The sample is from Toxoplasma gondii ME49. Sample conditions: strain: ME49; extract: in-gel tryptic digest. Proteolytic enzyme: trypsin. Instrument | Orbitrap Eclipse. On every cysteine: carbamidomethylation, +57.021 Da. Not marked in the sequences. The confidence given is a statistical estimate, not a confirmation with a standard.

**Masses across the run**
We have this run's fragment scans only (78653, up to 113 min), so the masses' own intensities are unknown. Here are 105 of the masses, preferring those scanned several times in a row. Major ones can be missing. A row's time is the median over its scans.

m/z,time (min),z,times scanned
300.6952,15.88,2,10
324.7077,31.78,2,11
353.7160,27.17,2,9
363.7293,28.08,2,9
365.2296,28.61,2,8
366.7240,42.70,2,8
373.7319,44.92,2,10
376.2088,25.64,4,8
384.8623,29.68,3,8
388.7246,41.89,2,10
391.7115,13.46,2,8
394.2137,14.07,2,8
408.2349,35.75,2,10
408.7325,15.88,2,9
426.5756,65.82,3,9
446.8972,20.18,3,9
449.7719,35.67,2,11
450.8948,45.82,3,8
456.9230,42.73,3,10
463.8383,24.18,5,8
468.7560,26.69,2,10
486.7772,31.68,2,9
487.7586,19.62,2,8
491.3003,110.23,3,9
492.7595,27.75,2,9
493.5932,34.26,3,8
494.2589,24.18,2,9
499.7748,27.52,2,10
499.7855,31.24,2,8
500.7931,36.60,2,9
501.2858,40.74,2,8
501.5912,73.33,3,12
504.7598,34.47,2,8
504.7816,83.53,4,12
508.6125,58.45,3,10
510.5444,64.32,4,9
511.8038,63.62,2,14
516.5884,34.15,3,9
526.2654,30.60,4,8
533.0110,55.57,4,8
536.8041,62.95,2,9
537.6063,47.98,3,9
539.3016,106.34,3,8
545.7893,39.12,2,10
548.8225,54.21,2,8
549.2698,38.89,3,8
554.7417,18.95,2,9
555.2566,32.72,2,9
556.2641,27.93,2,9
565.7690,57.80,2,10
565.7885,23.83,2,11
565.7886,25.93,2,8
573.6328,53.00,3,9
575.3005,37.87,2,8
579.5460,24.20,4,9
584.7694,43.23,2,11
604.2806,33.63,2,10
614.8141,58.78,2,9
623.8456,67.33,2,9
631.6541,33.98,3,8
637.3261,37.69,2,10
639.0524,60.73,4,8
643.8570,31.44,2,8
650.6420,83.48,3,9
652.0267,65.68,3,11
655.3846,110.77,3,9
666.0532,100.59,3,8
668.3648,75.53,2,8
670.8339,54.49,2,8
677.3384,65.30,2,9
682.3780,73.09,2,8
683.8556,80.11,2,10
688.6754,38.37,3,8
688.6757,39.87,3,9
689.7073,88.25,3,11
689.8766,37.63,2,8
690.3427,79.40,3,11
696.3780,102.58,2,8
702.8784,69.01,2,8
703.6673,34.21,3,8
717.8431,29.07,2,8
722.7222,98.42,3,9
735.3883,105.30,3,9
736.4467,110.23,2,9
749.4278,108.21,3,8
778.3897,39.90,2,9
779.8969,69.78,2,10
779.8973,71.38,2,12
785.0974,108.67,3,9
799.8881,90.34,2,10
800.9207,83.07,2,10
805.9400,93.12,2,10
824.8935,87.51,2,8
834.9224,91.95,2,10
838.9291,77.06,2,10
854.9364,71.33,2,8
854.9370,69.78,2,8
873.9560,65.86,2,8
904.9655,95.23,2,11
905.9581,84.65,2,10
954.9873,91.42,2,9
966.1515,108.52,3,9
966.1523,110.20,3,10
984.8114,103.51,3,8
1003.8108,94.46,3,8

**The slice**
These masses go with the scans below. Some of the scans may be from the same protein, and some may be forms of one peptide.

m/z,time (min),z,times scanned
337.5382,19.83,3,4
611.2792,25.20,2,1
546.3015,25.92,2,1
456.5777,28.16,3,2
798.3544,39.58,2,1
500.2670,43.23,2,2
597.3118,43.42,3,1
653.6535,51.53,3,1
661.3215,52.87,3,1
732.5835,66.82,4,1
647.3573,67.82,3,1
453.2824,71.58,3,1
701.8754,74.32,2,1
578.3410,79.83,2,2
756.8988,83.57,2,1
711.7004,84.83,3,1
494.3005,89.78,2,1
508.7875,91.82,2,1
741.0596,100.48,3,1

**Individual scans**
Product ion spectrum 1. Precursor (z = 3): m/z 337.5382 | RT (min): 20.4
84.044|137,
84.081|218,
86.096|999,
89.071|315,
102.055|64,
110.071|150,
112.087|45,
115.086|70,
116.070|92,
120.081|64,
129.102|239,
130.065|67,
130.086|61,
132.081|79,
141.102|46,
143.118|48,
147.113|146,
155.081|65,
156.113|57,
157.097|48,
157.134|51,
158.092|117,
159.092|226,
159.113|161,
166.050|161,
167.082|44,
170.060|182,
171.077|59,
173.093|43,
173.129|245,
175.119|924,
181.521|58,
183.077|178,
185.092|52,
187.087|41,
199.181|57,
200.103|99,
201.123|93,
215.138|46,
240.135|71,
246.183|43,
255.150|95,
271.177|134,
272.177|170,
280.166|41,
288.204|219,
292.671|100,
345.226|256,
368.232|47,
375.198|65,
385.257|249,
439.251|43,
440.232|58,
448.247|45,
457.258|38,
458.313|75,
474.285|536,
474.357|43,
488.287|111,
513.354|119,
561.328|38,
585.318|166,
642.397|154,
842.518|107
Candidate peptides:
#1 APSLEKPLR (prob. 99%)
Source protein: Protein-serine/threonine kinase (TGME49_219682, S8EUE1)
Annotation: 86.096 Imm-L/I, 175.119 y1, 385.257 y3, 288.204 y2, 84.081 Imm-K-NH3, 642.397 y5, 84.044 Imm-E-H2O, 271.177 y2-NH3, 513.354 y4, 158.092 y1-NH3, 842.518 y7, 102.055 Imm-E, 368.232 y3-NH3, 141.102 a2, 112.087 Imm-R-NH3

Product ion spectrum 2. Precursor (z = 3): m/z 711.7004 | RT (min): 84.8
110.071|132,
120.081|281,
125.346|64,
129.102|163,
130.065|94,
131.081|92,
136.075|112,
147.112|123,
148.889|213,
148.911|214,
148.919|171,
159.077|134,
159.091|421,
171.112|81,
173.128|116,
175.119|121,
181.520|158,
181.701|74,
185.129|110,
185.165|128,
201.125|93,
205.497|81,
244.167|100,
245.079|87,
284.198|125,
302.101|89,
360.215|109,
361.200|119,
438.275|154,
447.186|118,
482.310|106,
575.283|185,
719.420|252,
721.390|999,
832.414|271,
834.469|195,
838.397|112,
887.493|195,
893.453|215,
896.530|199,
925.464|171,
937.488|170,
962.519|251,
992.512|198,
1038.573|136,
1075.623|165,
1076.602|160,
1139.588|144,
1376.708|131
Candidate peptides:
#1 LGLWSAEDGELQLPGEYKK (prob. 99%)
Source protein: Nuclease, putative (TGME49_226700, S8EUQ1)
Annotation: 721.390 y6, 159.091 Imm-W, 832.414 y15^2, 962.519 y8, 834.469 y7, 575.283 int(PGEYK), 925.464 y16^2, 1075.623 y9, 129.102 y1-H2O, 438.275 y3, 1376.708 y12, 284.198 b3, 147.112 y1, 361.200 y6^2, 447.186 int(PGEY), 136.075 Imm-Y, 302.101 int(EDG), 171.112 b2

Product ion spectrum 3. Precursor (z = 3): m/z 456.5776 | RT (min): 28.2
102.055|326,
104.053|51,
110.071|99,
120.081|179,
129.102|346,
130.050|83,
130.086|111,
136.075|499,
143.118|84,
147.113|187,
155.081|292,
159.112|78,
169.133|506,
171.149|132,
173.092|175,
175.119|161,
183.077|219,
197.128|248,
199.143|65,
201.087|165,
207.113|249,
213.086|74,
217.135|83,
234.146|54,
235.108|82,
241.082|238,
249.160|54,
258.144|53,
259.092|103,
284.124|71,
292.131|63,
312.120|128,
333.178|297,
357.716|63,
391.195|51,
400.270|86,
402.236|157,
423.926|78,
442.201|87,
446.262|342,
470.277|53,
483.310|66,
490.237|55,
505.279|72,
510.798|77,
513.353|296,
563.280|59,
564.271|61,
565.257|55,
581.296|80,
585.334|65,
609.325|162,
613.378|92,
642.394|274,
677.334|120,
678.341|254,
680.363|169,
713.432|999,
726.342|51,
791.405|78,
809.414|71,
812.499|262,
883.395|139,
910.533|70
Candidate peptides:
#1 EAEEPVAEIRPK (prob. 99%)
Source protein: Nuclease, putative (TGME49_226700, S8EUQ1)
Annotation: 713.432 y6, 129.102 y1-H2O, 102.055 a1, 513.353 y4, 642.394 y5, 812.499 y7, 183.077 b2-H2O, 147.113 y1, 173.092 a2, 201.087 b2, 312.120 b3-H2O, 130.086 y1-NH3, 400.270 y3, 510.798 y9-H2O^2, 726.342 b7

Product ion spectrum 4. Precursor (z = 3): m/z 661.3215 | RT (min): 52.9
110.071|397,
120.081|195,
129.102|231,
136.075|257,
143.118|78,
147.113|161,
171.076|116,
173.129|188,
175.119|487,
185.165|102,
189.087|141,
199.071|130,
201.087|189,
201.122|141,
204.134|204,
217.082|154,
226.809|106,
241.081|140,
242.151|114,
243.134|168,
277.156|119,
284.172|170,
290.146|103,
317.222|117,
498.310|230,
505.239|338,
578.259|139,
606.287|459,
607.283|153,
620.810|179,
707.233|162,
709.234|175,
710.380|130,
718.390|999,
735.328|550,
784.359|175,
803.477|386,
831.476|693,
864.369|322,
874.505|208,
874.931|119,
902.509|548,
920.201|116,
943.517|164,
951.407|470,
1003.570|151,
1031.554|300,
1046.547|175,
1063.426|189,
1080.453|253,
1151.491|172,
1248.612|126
Candidate peptides:
#1 RLEVYGLAESEETSQDR (prob. 99%)
Source protein: Regulator of chromosome condensation (RCC1) repeat-containing protein (TGME49_249000, A0A125YSR5)
Annotation: 718.390 b6, 831.476 b7, 735.328 y6, 902.509 b8, 175.119 y1, 951.407 y8, 606.287 y5, 803.477 a7, 505.239 y4, 864.369 y7, 1031.554 b9, 136.075 Imm-Y, 1080.453 y9, 498.310 b4, 201.087 int(AE), 1063.426 y9-NH3, 1151.491 y10, 243.134 int(LE), 217.082 int(ES), 189.087 int(TS), 199.071 int(ES-H2O), 171.076 int(TS-H2O), 242.151 int(GLA), 290.146 y2

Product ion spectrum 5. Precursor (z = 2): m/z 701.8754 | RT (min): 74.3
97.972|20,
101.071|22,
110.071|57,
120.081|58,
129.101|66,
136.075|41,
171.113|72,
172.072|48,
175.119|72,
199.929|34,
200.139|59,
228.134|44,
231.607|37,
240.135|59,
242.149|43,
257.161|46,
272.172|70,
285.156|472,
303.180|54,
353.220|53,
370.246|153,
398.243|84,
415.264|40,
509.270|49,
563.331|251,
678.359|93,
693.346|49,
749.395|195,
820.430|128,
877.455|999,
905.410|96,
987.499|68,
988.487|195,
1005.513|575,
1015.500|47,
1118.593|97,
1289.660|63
Candidate peptides:
#1 LGNLQGAADFLQR (prob. 99%)
Source protein: General transcription factor IIIC polypeptide 3 GTF3C3 (GTF3C3, S8GBY0)
Annotation: 877.455 y8, 1005.513 y9, 285.156 b3, 563.331 y4, 749.395 y6, 988.487 y9-NH3, 370.246 a4, 820.430 y7, 1118.593 y10, 678.359 y5, 398.243 b4, 171.113 b2, 175.119 y1, 987.499 b10, 1289.660 y12, 200.139 int(NL-CO), 120.081 Imm-F, 303.180 y2, 509.270 b5-NH3, 172.072 int(GN), 257.161 a3, 228.134 int(NL), 242.149 int(LQ), 101.071 Imm-Q

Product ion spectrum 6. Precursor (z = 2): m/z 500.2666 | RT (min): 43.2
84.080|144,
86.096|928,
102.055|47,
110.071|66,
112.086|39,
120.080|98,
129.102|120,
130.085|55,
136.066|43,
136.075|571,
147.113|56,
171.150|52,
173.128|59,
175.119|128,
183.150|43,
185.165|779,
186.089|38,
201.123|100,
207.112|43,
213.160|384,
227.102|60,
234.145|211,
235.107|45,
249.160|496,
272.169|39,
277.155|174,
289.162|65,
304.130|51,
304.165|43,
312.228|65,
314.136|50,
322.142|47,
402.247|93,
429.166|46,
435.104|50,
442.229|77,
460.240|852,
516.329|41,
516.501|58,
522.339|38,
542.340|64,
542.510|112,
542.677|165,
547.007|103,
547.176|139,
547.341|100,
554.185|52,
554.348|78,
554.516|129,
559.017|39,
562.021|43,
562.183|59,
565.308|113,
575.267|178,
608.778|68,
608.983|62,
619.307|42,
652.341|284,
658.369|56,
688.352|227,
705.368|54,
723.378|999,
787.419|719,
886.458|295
Candidate peptides:
#1 LYASYLGGR (prob. 99%)
Source protein: Protein-serine/threonine kinase (TGME49_219682, S8EUE1)
Annotation: 723.378 y7, 86.096 Imm-L/I, 136.075 Imm-Y, 249.160 a2, 652.341 y6, 277.155 b2, 175.119 y1, 565.308 y5, 402.247 y4, 289.162 y3, 705.368 y7-H2O, 304.130 int(YAS-H2O), 322.142 int(YAS), 112.086 Imm-R-NH3

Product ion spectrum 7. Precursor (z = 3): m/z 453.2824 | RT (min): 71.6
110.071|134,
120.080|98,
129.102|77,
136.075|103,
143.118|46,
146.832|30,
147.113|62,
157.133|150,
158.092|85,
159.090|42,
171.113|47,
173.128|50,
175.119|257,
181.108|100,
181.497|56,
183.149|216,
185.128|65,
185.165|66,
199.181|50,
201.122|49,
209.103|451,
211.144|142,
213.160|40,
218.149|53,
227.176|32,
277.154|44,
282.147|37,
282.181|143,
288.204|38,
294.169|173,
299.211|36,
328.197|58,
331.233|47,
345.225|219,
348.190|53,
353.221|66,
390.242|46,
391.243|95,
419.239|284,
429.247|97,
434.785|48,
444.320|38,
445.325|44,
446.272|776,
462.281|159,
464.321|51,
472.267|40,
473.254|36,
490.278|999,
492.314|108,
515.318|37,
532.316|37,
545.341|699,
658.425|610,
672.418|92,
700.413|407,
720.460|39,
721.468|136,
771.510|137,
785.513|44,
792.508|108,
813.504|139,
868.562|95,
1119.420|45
Candidate peptides:
#1 HAPIAPLLVTGLR (prob. 99%)
Source protein: Protein-serine/threonine kinase (TGME49_219682, S8EUE1)
Annotation: 490.278 b5, 446.272 y4, 545.341 y5, 658.425 y6, 209.103 b2, 700.413 b7, 419.239 b4, 175.119 y1, 345.225 y3, 183.149 int(PI-CO), 294.169 b6^2, 462.281 a5, 157.133 int(IA-CO), 282.181 int(API), 211.144 int(PI), 813.504 b8, 771.510 y7, 110.071 Imm-H, 181.108 a2, 429.247 y4-NH3, 868.562 y8, 391.243 a4, 672.418 a7, 158.092 y1-NH3, 353.221 int(APIA), 185.165 int(LV-CO), 185.128 int(IA), 328.197 y3-NH3, 199.181 int(LL-CO), 173.128 int(VT-CO), 201.122 int(VT), 434.785 y8^2, 171.113 int(GL), 143.118 int(GL-CO), 213.160 int(LV), 472.267 b5-H2O, 288.204 y2, 227.176 int(LL)

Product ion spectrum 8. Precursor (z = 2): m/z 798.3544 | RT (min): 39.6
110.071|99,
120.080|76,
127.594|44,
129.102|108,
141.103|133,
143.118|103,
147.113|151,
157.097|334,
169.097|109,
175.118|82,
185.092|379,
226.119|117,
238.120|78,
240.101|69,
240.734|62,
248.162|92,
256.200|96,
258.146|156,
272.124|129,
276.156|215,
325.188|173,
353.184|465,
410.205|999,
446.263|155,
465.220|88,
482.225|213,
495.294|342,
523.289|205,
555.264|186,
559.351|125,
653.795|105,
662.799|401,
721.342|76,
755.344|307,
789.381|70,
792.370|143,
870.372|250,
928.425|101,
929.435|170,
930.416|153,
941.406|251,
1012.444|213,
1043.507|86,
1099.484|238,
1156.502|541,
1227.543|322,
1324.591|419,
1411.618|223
Candidate peptides:
#1 SPSPAGSAADAECFTK (prob. 99%)
Source protein: Nuclease, putative (TGME49_226700, S8EUQ1)
Annotation: 410.205 int(PSPAG), 1156.502 y11, 353.184 int(PSPA), 1324.591 y13, 662.799 y13^2, 185.092 b2, 157.097 a2, 1227.543 y12, 755.344 y6, 941.406 y8, 870.372 y7, 1099.484 y10, 1411.618 y14, 1012.444 y9, 555.264 y4, 147.113 y1, 141.103 int(PA-CO), 272.124 b3, 226.119 int(PAG), 169.097 int(PA), 129.102 y1-H2O, 653.795 y13-H2O^2, 248.162 y2, 120.080 Imm-F

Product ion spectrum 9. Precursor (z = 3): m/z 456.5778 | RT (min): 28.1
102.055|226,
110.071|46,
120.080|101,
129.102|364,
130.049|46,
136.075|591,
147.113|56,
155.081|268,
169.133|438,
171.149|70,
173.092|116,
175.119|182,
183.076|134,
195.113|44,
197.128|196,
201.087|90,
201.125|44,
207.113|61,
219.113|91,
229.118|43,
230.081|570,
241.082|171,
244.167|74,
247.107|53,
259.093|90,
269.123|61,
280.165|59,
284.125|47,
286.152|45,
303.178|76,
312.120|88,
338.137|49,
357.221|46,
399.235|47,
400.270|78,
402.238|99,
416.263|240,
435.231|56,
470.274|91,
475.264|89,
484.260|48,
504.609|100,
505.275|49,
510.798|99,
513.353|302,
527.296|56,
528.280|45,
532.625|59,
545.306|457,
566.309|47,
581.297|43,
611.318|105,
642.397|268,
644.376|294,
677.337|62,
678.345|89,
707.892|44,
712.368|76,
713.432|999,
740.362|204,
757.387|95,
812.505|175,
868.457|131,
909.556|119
Same precursor as scan 3 and at about the same time. Shared peaks include that scan's b2, y1, y3, y4, y5, y6 and y7.
Candidate peptides:
#1 EAEEPVAEIRPK (prob. 99%)
Source protein: Nuclease, putative (TGME49_226700, S8EUQ1)
Annotation: 713.432 y6, 129.102 y1-H2O, 513.353 y4, 642.397 y5, 102.055 a1, 812.505 y7, 183.076 b2-H2O, 909.556 y8, 173.092 a2, 611.318 b11^2, 510.798 y9-H2O^2, 470.274 int(AEIR), 201.087 b2, 312.120 b3-H2O, 400.270 y3, 244.167 y2, 147.113 y1, 399.235 int(EIR), 357.221 y6^2

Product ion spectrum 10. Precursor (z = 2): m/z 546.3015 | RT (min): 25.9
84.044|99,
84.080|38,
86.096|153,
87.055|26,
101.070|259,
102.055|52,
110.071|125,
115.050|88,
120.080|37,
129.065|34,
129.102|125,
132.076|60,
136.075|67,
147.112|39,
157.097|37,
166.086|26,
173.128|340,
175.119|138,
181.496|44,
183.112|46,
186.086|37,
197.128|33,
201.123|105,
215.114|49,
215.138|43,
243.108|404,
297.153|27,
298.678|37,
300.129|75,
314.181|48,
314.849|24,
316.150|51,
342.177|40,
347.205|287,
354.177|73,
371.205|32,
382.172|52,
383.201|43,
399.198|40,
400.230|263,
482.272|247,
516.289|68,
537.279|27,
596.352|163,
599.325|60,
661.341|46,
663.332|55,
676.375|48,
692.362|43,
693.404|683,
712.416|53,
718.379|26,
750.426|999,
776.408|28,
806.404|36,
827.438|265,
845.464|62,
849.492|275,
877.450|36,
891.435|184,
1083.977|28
Candidate peptides:
#1 GGQVGPPVPAGR (prob. 99%)
Source protein: Regulator of chromosome condensation (RCC1) repeat-containing protein (TGME49_249000, A0A125YSR5)
Annotation: 750.426 y8, 693.404 y7, 243.108 b3, 347.205 y7^2, 849.492 y9, 400.230 y4, 101.070 Imm-Q, 482.272 y5-NH3, 596.352 y6, 175.119 y1, 129.102 int(VG-CO), 84.044 Imm-Q-NH3, 115.050 b2, 382.172 b5-NH3, 215.114 a3, 676.375 y7-NH3, 314.181 a4, 383.201 y4-NH3, 342.177 b4, 399.198 b5, 186.086 int(GQ), 157.097 int(VG), 298.678 y6^2, 129.065 int(AG), 197.128 int(PV), 371.205 a5, 87.055 a2
Probable second peptide in the scan: TVDLM(ox)GQGVR (2+), giving 201.123 b2, 316.150 b3, 516.289 y5, 776.408 y7, 891.435 y8

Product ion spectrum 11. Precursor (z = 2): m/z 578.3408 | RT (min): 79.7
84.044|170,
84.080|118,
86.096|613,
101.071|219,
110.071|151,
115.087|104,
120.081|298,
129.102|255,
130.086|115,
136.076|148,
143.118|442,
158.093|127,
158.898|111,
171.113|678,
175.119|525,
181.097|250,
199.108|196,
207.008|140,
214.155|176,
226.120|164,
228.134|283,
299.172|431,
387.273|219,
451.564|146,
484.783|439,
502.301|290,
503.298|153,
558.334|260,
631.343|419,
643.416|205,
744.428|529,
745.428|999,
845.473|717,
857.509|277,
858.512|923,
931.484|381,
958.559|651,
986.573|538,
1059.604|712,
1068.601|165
Candidate peptides:
#1 AVQILEDIVR (prob. 99%)
Source protein: General transcription factor IIIC polypeptide 3 GTF3C3 (GTF3C3, S8GBY0)
Annotation: 171.113 b2, 86.096 Imm-L/I, 744.428 y6, 175.119 y1, 143.118 a2, 299.172 b3, 631.343 y5, 502.301 y4, 857.509 y7, 101.071 Imm-Q, 387.273 y3, 84.044 Imm-E-H2O, 158.093 y1-NH3

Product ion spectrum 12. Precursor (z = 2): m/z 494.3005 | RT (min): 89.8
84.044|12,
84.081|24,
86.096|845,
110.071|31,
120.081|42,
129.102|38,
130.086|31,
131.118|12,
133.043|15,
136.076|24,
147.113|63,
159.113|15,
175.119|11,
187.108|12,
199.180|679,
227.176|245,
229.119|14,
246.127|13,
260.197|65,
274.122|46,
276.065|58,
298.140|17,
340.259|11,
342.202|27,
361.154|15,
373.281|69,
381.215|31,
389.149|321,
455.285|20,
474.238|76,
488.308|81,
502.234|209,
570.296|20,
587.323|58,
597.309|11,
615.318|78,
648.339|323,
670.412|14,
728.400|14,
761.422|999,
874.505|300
Candidate peptides:
#1 LLLCDLLK (prob. 99%)
Source protein: General transcription factor IIIC polypeptide 3 GTF3C3 (GTF3C3, S8GBY0)
Annotation: 761.422 y6, 86.096 Imm-L/I, 199.180 a2, 648.339 y5, 389.149 int(LCD), 874.505 y7, 227.176 b2, 502.234 int(LLCD), 488.308 y4, 615.318 b5, 373.281 y3, 260.197 y2, 147.113 y1, 276.065 int(CD), 587.323 a5, 274.122 int(LC), 129.102 y1-H2O, 381.215 y6^2, 130.086 y1-NH3, 342.202 int(DLL), 84.081 Imm-K-NH3, 133.043 Imm-C(cam), 229.119 int(DL), 728.400 b6, 246.127 int(LC-CO), 340.259 b3, 597.309 b5-H2O

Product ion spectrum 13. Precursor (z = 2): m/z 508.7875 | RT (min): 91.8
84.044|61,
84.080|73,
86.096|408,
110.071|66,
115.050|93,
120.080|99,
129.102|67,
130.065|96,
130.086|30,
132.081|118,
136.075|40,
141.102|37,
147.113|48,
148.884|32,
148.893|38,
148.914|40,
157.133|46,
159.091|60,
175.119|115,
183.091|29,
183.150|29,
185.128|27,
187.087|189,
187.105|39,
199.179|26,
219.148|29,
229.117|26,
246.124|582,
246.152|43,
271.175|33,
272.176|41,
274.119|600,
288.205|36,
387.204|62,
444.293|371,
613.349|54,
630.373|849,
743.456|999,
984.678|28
Candidate peptides:
#1 SWLWGVLR (prob. 99%)
Source protein: Regulator of chromosome condensation (RCC1) repeat-containing protein (TGME49_249000, A0A125YSR5)
Annotation: 743.456 y6, 630.373 y5, 274.119 b2, 246.124 a2, 86.096 Imm-L/I, 444.293 y4, 175.119 y1, 387.204 b3, 159.091 Imm-W, 613.349 y5-NH3, 288.205 y2, 271.175 y2-NH3

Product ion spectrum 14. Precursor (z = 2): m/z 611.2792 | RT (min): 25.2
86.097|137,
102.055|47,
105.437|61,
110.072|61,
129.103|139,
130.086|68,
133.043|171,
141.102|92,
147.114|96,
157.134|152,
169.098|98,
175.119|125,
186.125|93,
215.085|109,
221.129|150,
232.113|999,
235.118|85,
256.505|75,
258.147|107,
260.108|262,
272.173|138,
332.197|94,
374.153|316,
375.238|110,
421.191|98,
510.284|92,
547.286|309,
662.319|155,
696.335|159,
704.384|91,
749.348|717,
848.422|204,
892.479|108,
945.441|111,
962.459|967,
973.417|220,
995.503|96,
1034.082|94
Candidate peptides:
#1 CVNVSDGDSIR (prob. 99%)
Source protein: Nuclease, putative (TGME49_226700, S8EUQ1)
Annotation: 232.113 a2, 962.459 y9, 749.348 y7, 374.153 b3, 547.286 y5, 260.108 b2, 848.422 y8, 133.043 a1, 662.319 y6, 86.097 Imm-L/I, 175.119 y1, 945.441 y9-NH3, 375.238 y3

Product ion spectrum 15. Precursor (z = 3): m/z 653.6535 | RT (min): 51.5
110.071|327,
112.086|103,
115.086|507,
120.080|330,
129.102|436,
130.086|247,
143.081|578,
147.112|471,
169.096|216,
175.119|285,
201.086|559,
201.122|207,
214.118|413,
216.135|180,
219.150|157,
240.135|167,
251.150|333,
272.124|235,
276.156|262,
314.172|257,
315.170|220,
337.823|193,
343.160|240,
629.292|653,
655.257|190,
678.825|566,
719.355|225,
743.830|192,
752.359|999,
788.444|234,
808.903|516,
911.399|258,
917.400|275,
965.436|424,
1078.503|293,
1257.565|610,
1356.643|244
Candidate peptides:
#1 AAAELFVGETNHSGDIAEK (prob. 99%)
Source protein: General transcription factor IIIC polypeptide 3 GTF3C3 (GTF3C3, S8GBY0)
Annotation: 752.359 y14^2, 629.292 y12^2, 1257.565 y12, 143.081 b2, 678.825 y13^2, 201.086 int(AE), 808.903 y15^2, 115.086 a2, 147.112 y1, 129.102 y1-H2O, 214.118 b3, 120.080 Imm-F, 110.071 Imm-H, 276.156 y2, 314.172 int(AEL), 130.086 y1-NH3, 1356.643 y13, 343.160 b4, 272.124 int(AAE), 719.355 y7

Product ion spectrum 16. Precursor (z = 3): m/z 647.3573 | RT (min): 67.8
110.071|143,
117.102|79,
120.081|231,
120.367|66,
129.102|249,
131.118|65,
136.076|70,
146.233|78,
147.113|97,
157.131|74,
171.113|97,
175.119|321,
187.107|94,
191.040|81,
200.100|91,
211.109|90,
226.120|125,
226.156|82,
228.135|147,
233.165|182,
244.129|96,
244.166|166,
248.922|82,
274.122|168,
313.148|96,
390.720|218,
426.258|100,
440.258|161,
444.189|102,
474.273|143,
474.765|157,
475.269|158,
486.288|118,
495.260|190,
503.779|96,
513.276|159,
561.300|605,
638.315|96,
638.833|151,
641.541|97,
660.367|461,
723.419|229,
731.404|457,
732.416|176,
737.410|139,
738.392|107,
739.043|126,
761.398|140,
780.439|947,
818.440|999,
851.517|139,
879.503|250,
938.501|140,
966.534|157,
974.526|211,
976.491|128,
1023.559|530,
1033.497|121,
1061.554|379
Candidate peptides:
#1 RPTASPLGVSGVSAVSALDR (prob. 99%)
Source protein: General transcription factor IIIC polypeptide 3 GTF3C3 (GTF3C3, S8GBY0)
Annotation: 818.440 y8, 780.439 b8, 561.300 y5, 1023.559 b11, 660.367 y6, 731.404 y7, 1061.554 y11, 175.119 y1, 879.503 b9, 723.419 b7, 390.720 b8^2, 974.526 y10, 495.260 b5-H2O, 440.258 b9^2, 513.276 b5, 475.269 b10-H2O^2 M+1, 474.765 b10-H2O^2, 966.534 b10, 474.273 y4, 226.120 int(GVS-H2O), 171.113 int(LG), 503.779 b11-NH3^2, 244.129 int(GVS), 187.107 int(VS)

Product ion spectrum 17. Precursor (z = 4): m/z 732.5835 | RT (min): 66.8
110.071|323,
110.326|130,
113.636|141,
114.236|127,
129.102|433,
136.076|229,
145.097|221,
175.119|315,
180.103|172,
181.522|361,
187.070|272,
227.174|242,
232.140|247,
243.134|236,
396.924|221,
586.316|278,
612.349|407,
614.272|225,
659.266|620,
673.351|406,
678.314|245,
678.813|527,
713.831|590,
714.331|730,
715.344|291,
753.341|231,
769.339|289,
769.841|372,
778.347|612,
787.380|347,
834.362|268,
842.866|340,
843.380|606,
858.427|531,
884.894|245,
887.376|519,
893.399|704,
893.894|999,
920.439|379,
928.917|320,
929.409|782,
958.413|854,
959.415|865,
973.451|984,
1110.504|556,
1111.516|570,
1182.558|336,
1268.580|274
Candidate peptides:
#1 GDKGEGDIDALATEEASSAHDANSPWAGR (prob. 99%)
Source protein: Regulator of chromosome condensation (RCC1) repeat-containing protein (TGME49_249000, A0A125YSR5)
Annotation: 893.894 y17^2 M+1, 973.451 y9, 959.415 b10 M+1, 958.413 b10, 714.331 y14^2 M+1, 893.399 y17^2, 659.266 b7, 778.347 y15^2, 713.831 y14^2, 1111.516 y10 M+1, 1110.504 y10, 858.427 y8, 887.376 b9, 673.351 y6, 769.841 y15-NH3^2, 787.380 y7, 842.866 y16^2, 110.071 Imm-H, 928.917 y18^2, 175.119 y1, 769.339 y15-H2O^2, 586.316 y5, 1268.580 y12, 187.070 int(GE), 834.362 y16-NH3^2, 232.140 y2, 678.314 y13^2, 884.894 y17-NH3^2

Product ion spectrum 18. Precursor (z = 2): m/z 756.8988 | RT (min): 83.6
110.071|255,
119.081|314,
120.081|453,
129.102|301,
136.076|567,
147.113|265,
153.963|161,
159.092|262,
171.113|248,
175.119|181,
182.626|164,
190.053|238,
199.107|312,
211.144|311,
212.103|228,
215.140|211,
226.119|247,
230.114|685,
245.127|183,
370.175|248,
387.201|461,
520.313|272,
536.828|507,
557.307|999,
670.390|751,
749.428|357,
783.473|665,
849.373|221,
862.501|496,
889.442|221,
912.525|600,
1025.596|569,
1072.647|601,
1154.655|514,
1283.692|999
Candidate peptides:
#1 TQEELELLGLPRD (prob. 99%)
Source protein: Protein-serine/threonine kinase (TGME49_219682, S8EUE1)
Annotation: 557.307 y5, 1283.692 y11, 670.390 y6, 230.114 b2, 783.473 y7, 912.525 y8, 1025.596 y9, 1154.655 y10, 387.201 y3, 211.144 int(LP), 370.175 y3-NH3, 171.113 int(LG), 212.103 b2-H2O

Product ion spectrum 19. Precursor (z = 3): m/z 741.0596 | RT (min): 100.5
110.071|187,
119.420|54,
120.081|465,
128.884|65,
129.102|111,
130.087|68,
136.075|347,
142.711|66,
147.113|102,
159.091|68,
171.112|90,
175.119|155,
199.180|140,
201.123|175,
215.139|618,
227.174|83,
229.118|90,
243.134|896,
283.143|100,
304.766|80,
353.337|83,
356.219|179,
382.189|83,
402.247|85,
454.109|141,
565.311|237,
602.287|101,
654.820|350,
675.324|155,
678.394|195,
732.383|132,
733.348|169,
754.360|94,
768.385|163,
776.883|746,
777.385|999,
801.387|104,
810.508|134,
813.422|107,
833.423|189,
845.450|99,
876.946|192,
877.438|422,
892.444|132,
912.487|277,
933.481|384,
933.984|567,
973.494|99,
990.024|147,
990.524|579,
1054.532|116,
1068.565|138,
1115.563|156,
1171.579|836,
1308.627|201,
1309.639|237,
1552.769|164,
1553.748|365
Candidate peptides:
#1 LEILSLPFHGSDAYLYLNR (prob. 99%)
Source protein: Protein-serine/threonine kinase (TGME49_219682, S8EUE1)
Annotation: 777.385 y13^2 M+1, 243.134 b2, 1171.579 y10, 776.883 y13^2, 215.139 a2, 933.984 y16^2 M+1, 120.081 Imm-F, 933.481 y16^2, 654.820 y11^2, 136.075 Imm-Y, 912.487 y7, 1309.639 y11 M+1, 565.311 y4, 1308.627 y11, 678.394 y5, 876.946 y15^2, 833.423 y14^2, 110.071 Imm-H, 356.219 b3, 201.123 int(LS), 1552.769 y13, 175.119 y1, 990.024 y17^2, 199.180 int(IL-CO), 1054.532 y18^2, 402.247 y3, 227.174 int(IL), 382.189 int(PFH)

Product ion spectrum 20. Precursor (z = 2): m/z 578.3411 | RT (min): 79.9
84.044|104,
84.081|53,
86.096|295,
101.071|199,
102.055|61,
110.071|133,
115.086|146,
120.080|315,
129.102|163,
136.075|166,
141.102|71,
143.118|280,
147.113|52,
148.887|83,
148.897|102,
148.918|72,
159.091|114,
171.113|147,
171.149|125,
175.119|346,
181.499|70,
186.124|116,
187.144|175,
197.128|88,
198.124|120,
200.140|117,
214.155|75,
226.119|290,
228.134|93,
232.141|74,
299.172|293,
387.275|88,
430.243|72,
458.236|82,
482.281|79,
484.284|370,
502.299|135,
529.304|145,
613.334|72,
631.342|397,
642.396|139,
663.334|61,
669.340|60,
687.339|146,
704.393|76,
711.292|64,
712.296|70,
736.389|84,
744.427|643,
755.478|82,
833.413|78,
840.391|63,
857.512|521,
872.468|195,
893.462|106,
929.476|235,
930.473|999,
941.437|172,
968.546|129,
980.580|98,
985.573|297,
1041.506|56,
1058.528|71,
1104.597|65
The same precursor as scan 11 and at about the same time. Recurring here: that scan's b2, b3, y1, y3, y4, y5, y6 and y7.
Candidate peptides:
#1 AVQILEDIVR (prob. 99%)
Source protein: General transcription factor IIIC polypeptide 3 GTF3C3 (GTF3C3, S8GBY0)
Annotation: 744.427 y6, 857.512 y7, 631.342 y5, 484.284 y4-H2O, 175.119 y1, 985.573 y8, 86.096 Imm-L/I, 299.172 b3, 143.118 a2, 101.071 Imm-Q, 171.113 b2, 502.299 y4, 968.546 y8-NH3, 84.044 Imm-E-H2O, 387.275 y3, 613.334 y5-H2O, 102.055 Imm-E

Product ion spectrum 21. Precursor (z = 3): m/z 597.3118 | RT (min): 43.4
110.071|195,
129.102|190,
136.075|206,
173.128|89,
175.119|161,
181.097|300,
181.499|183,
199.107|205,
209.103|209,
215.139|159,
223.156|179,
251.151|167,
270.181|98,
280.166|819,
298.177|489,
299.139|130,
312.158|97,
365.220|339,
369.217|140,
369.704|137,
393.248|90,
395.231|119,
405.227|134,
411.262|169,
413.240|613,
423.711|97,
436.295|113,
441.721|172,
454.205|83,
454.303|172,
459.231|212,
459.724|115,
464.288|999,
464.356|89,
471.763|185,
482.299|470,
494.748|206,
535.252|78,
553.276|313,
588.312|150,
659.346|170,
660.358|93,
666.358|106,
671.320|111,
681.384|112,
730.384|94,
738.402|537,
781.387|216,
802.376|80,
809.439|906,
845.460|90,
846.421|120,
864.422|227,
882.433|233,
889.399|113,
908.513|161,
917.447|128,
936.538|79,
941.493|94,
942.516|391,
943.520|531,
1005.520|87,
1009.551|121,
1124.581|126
Candidate peptides:
#1 HASGTVLDTVAGGGHLAAR (prob. 90%)
Source protein: Regulator of chromosome condensation (RCC1) repeat-containing protein (TGME49_249000, A0A125YSR5)
Annotation: 809.439 y9, 738.402 y8, 553.276 b6, 882.433 b9, 864.422 b9-H2O, 781.387 b8, 209.103 b2, 110.071 Imm-H, 441.721 b9^2, 175.119 y1, 908.513 y10, 369.704 y8^2, 405.227 y9^2, 1124.581 y12, 1009.551 y11, 681.384 y7, 666.358 b7, 660.358 y14-NH3^2, 454.205 b5
Probable second peptide in the scan: REGYTPAAAAAAAASASPR (3+), giving 588.312 y6, 659.346 y7, 730.384 y8, 917.447 b9

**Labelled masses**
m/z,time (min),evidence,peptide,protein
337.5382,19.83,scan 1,APSLEKPLR,Protein-serine/threonine kinase (S8EUE1)
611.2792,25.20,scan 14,CVNVSDGDSIR,"Nuclease, putative (S8EUQ1)"
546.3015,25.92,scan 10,GGQVGPPVPAGR,Regulator of chromosome condensation (RCC1) repeat-containing protein (A0A125YSR5)
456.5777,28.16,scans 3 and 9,EAEEPVAEIRPK,"Nuclease, putative (S8EUQ1)"
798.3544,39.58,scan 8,SPSPAGSAADAECFTK,"Nuclease, putative (S8EUQ1)"
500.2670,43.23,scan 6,LYASYLGGR,Protein-serine/threonine kinase (S8EUE1)
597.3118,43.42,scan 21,HASGTVLDTVAGGGHLAAR,Regulator of chromosome condensation (RCC1) repeat-containing protein (A0A125YSR5)
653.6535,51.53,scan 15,AAAELFVGETNHSGDIAEK,GTF3C3
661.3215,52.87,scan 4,RLEVYGLAESEETSQDR,Regulator of chromosome condensation (RCC1) repeat-containing protein (A0A125YSR5)
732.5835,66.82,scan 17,GDKGEGDIDALATEEASSAHDANSPWAGR,Regulator of chromosome condensation (RCC1) repeat-containing protein (A0A125YSR5)
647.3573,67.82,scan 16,RPTASPLGVSGVSAVSALDR,GTF3C3
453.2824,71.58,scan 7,HAPIAPLLVTGLR,Protein-serine/threonine kinase (S8EUE1)
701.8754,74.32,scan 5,LGNLQGAADFLQR,GTF3C3
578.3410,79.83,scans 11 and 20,AVQILEDIVR,GTF3C3
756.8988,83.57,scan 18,TQEELELLGLPRD,Protein-serine/threonine kinase (S8EUE1)
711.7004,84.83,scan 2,LGLWSAEDGELQLPGEYKK,"Nuclease, putative (S8EUQ1)"
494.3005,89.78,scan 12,LLLCDLLK,GTF3C3
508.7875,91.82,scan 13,SWLWGVLR,Regulator of chromosome condensation (RCC1) repeat-containing protein (A0A125YSR5)
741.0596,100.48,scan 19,LEILSLPFHGSDAYLYLNR,Protein-serine/threonine kinase (S8EUE1)

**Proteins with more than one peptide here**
- Scans 1, 6, 7, 18 and 19: 5 peptides of Protein-serine/threonine kinase (TGME49_219682, S8EUE1). These scans cover residues 310-322, 619-627, 693-720 and 746-758 of its 758 residues.
- Scans 2, 3, 8, 9 and 14: 4 peptides of Nuclease, putative (TGME49_226700, S8EUQ1). These scans cover residues 68-78, 294-312, 345-360 and 377-388 of its 449 residues.
- Scans 4, 10, 13, 17 and 21: 5 peptides of Regulator of chromosome condensation (RCC1) repeat-containing protein (TGME49_249000, A0A125YSR5). These scans cover residues 359-395, 443-454, 482-498 and 610-628 of its 725 residues.
- Scans 5, 11, 12, 15, 16 and 20: 5 peptides of General transcription factor IIIC polypeptide 3 GTF3C3 (GTF3C3, S8GBY0). These scans cover residues 257-266, 634-652, 788-800, 822-829 and 1025-1044 of its 1487 residues.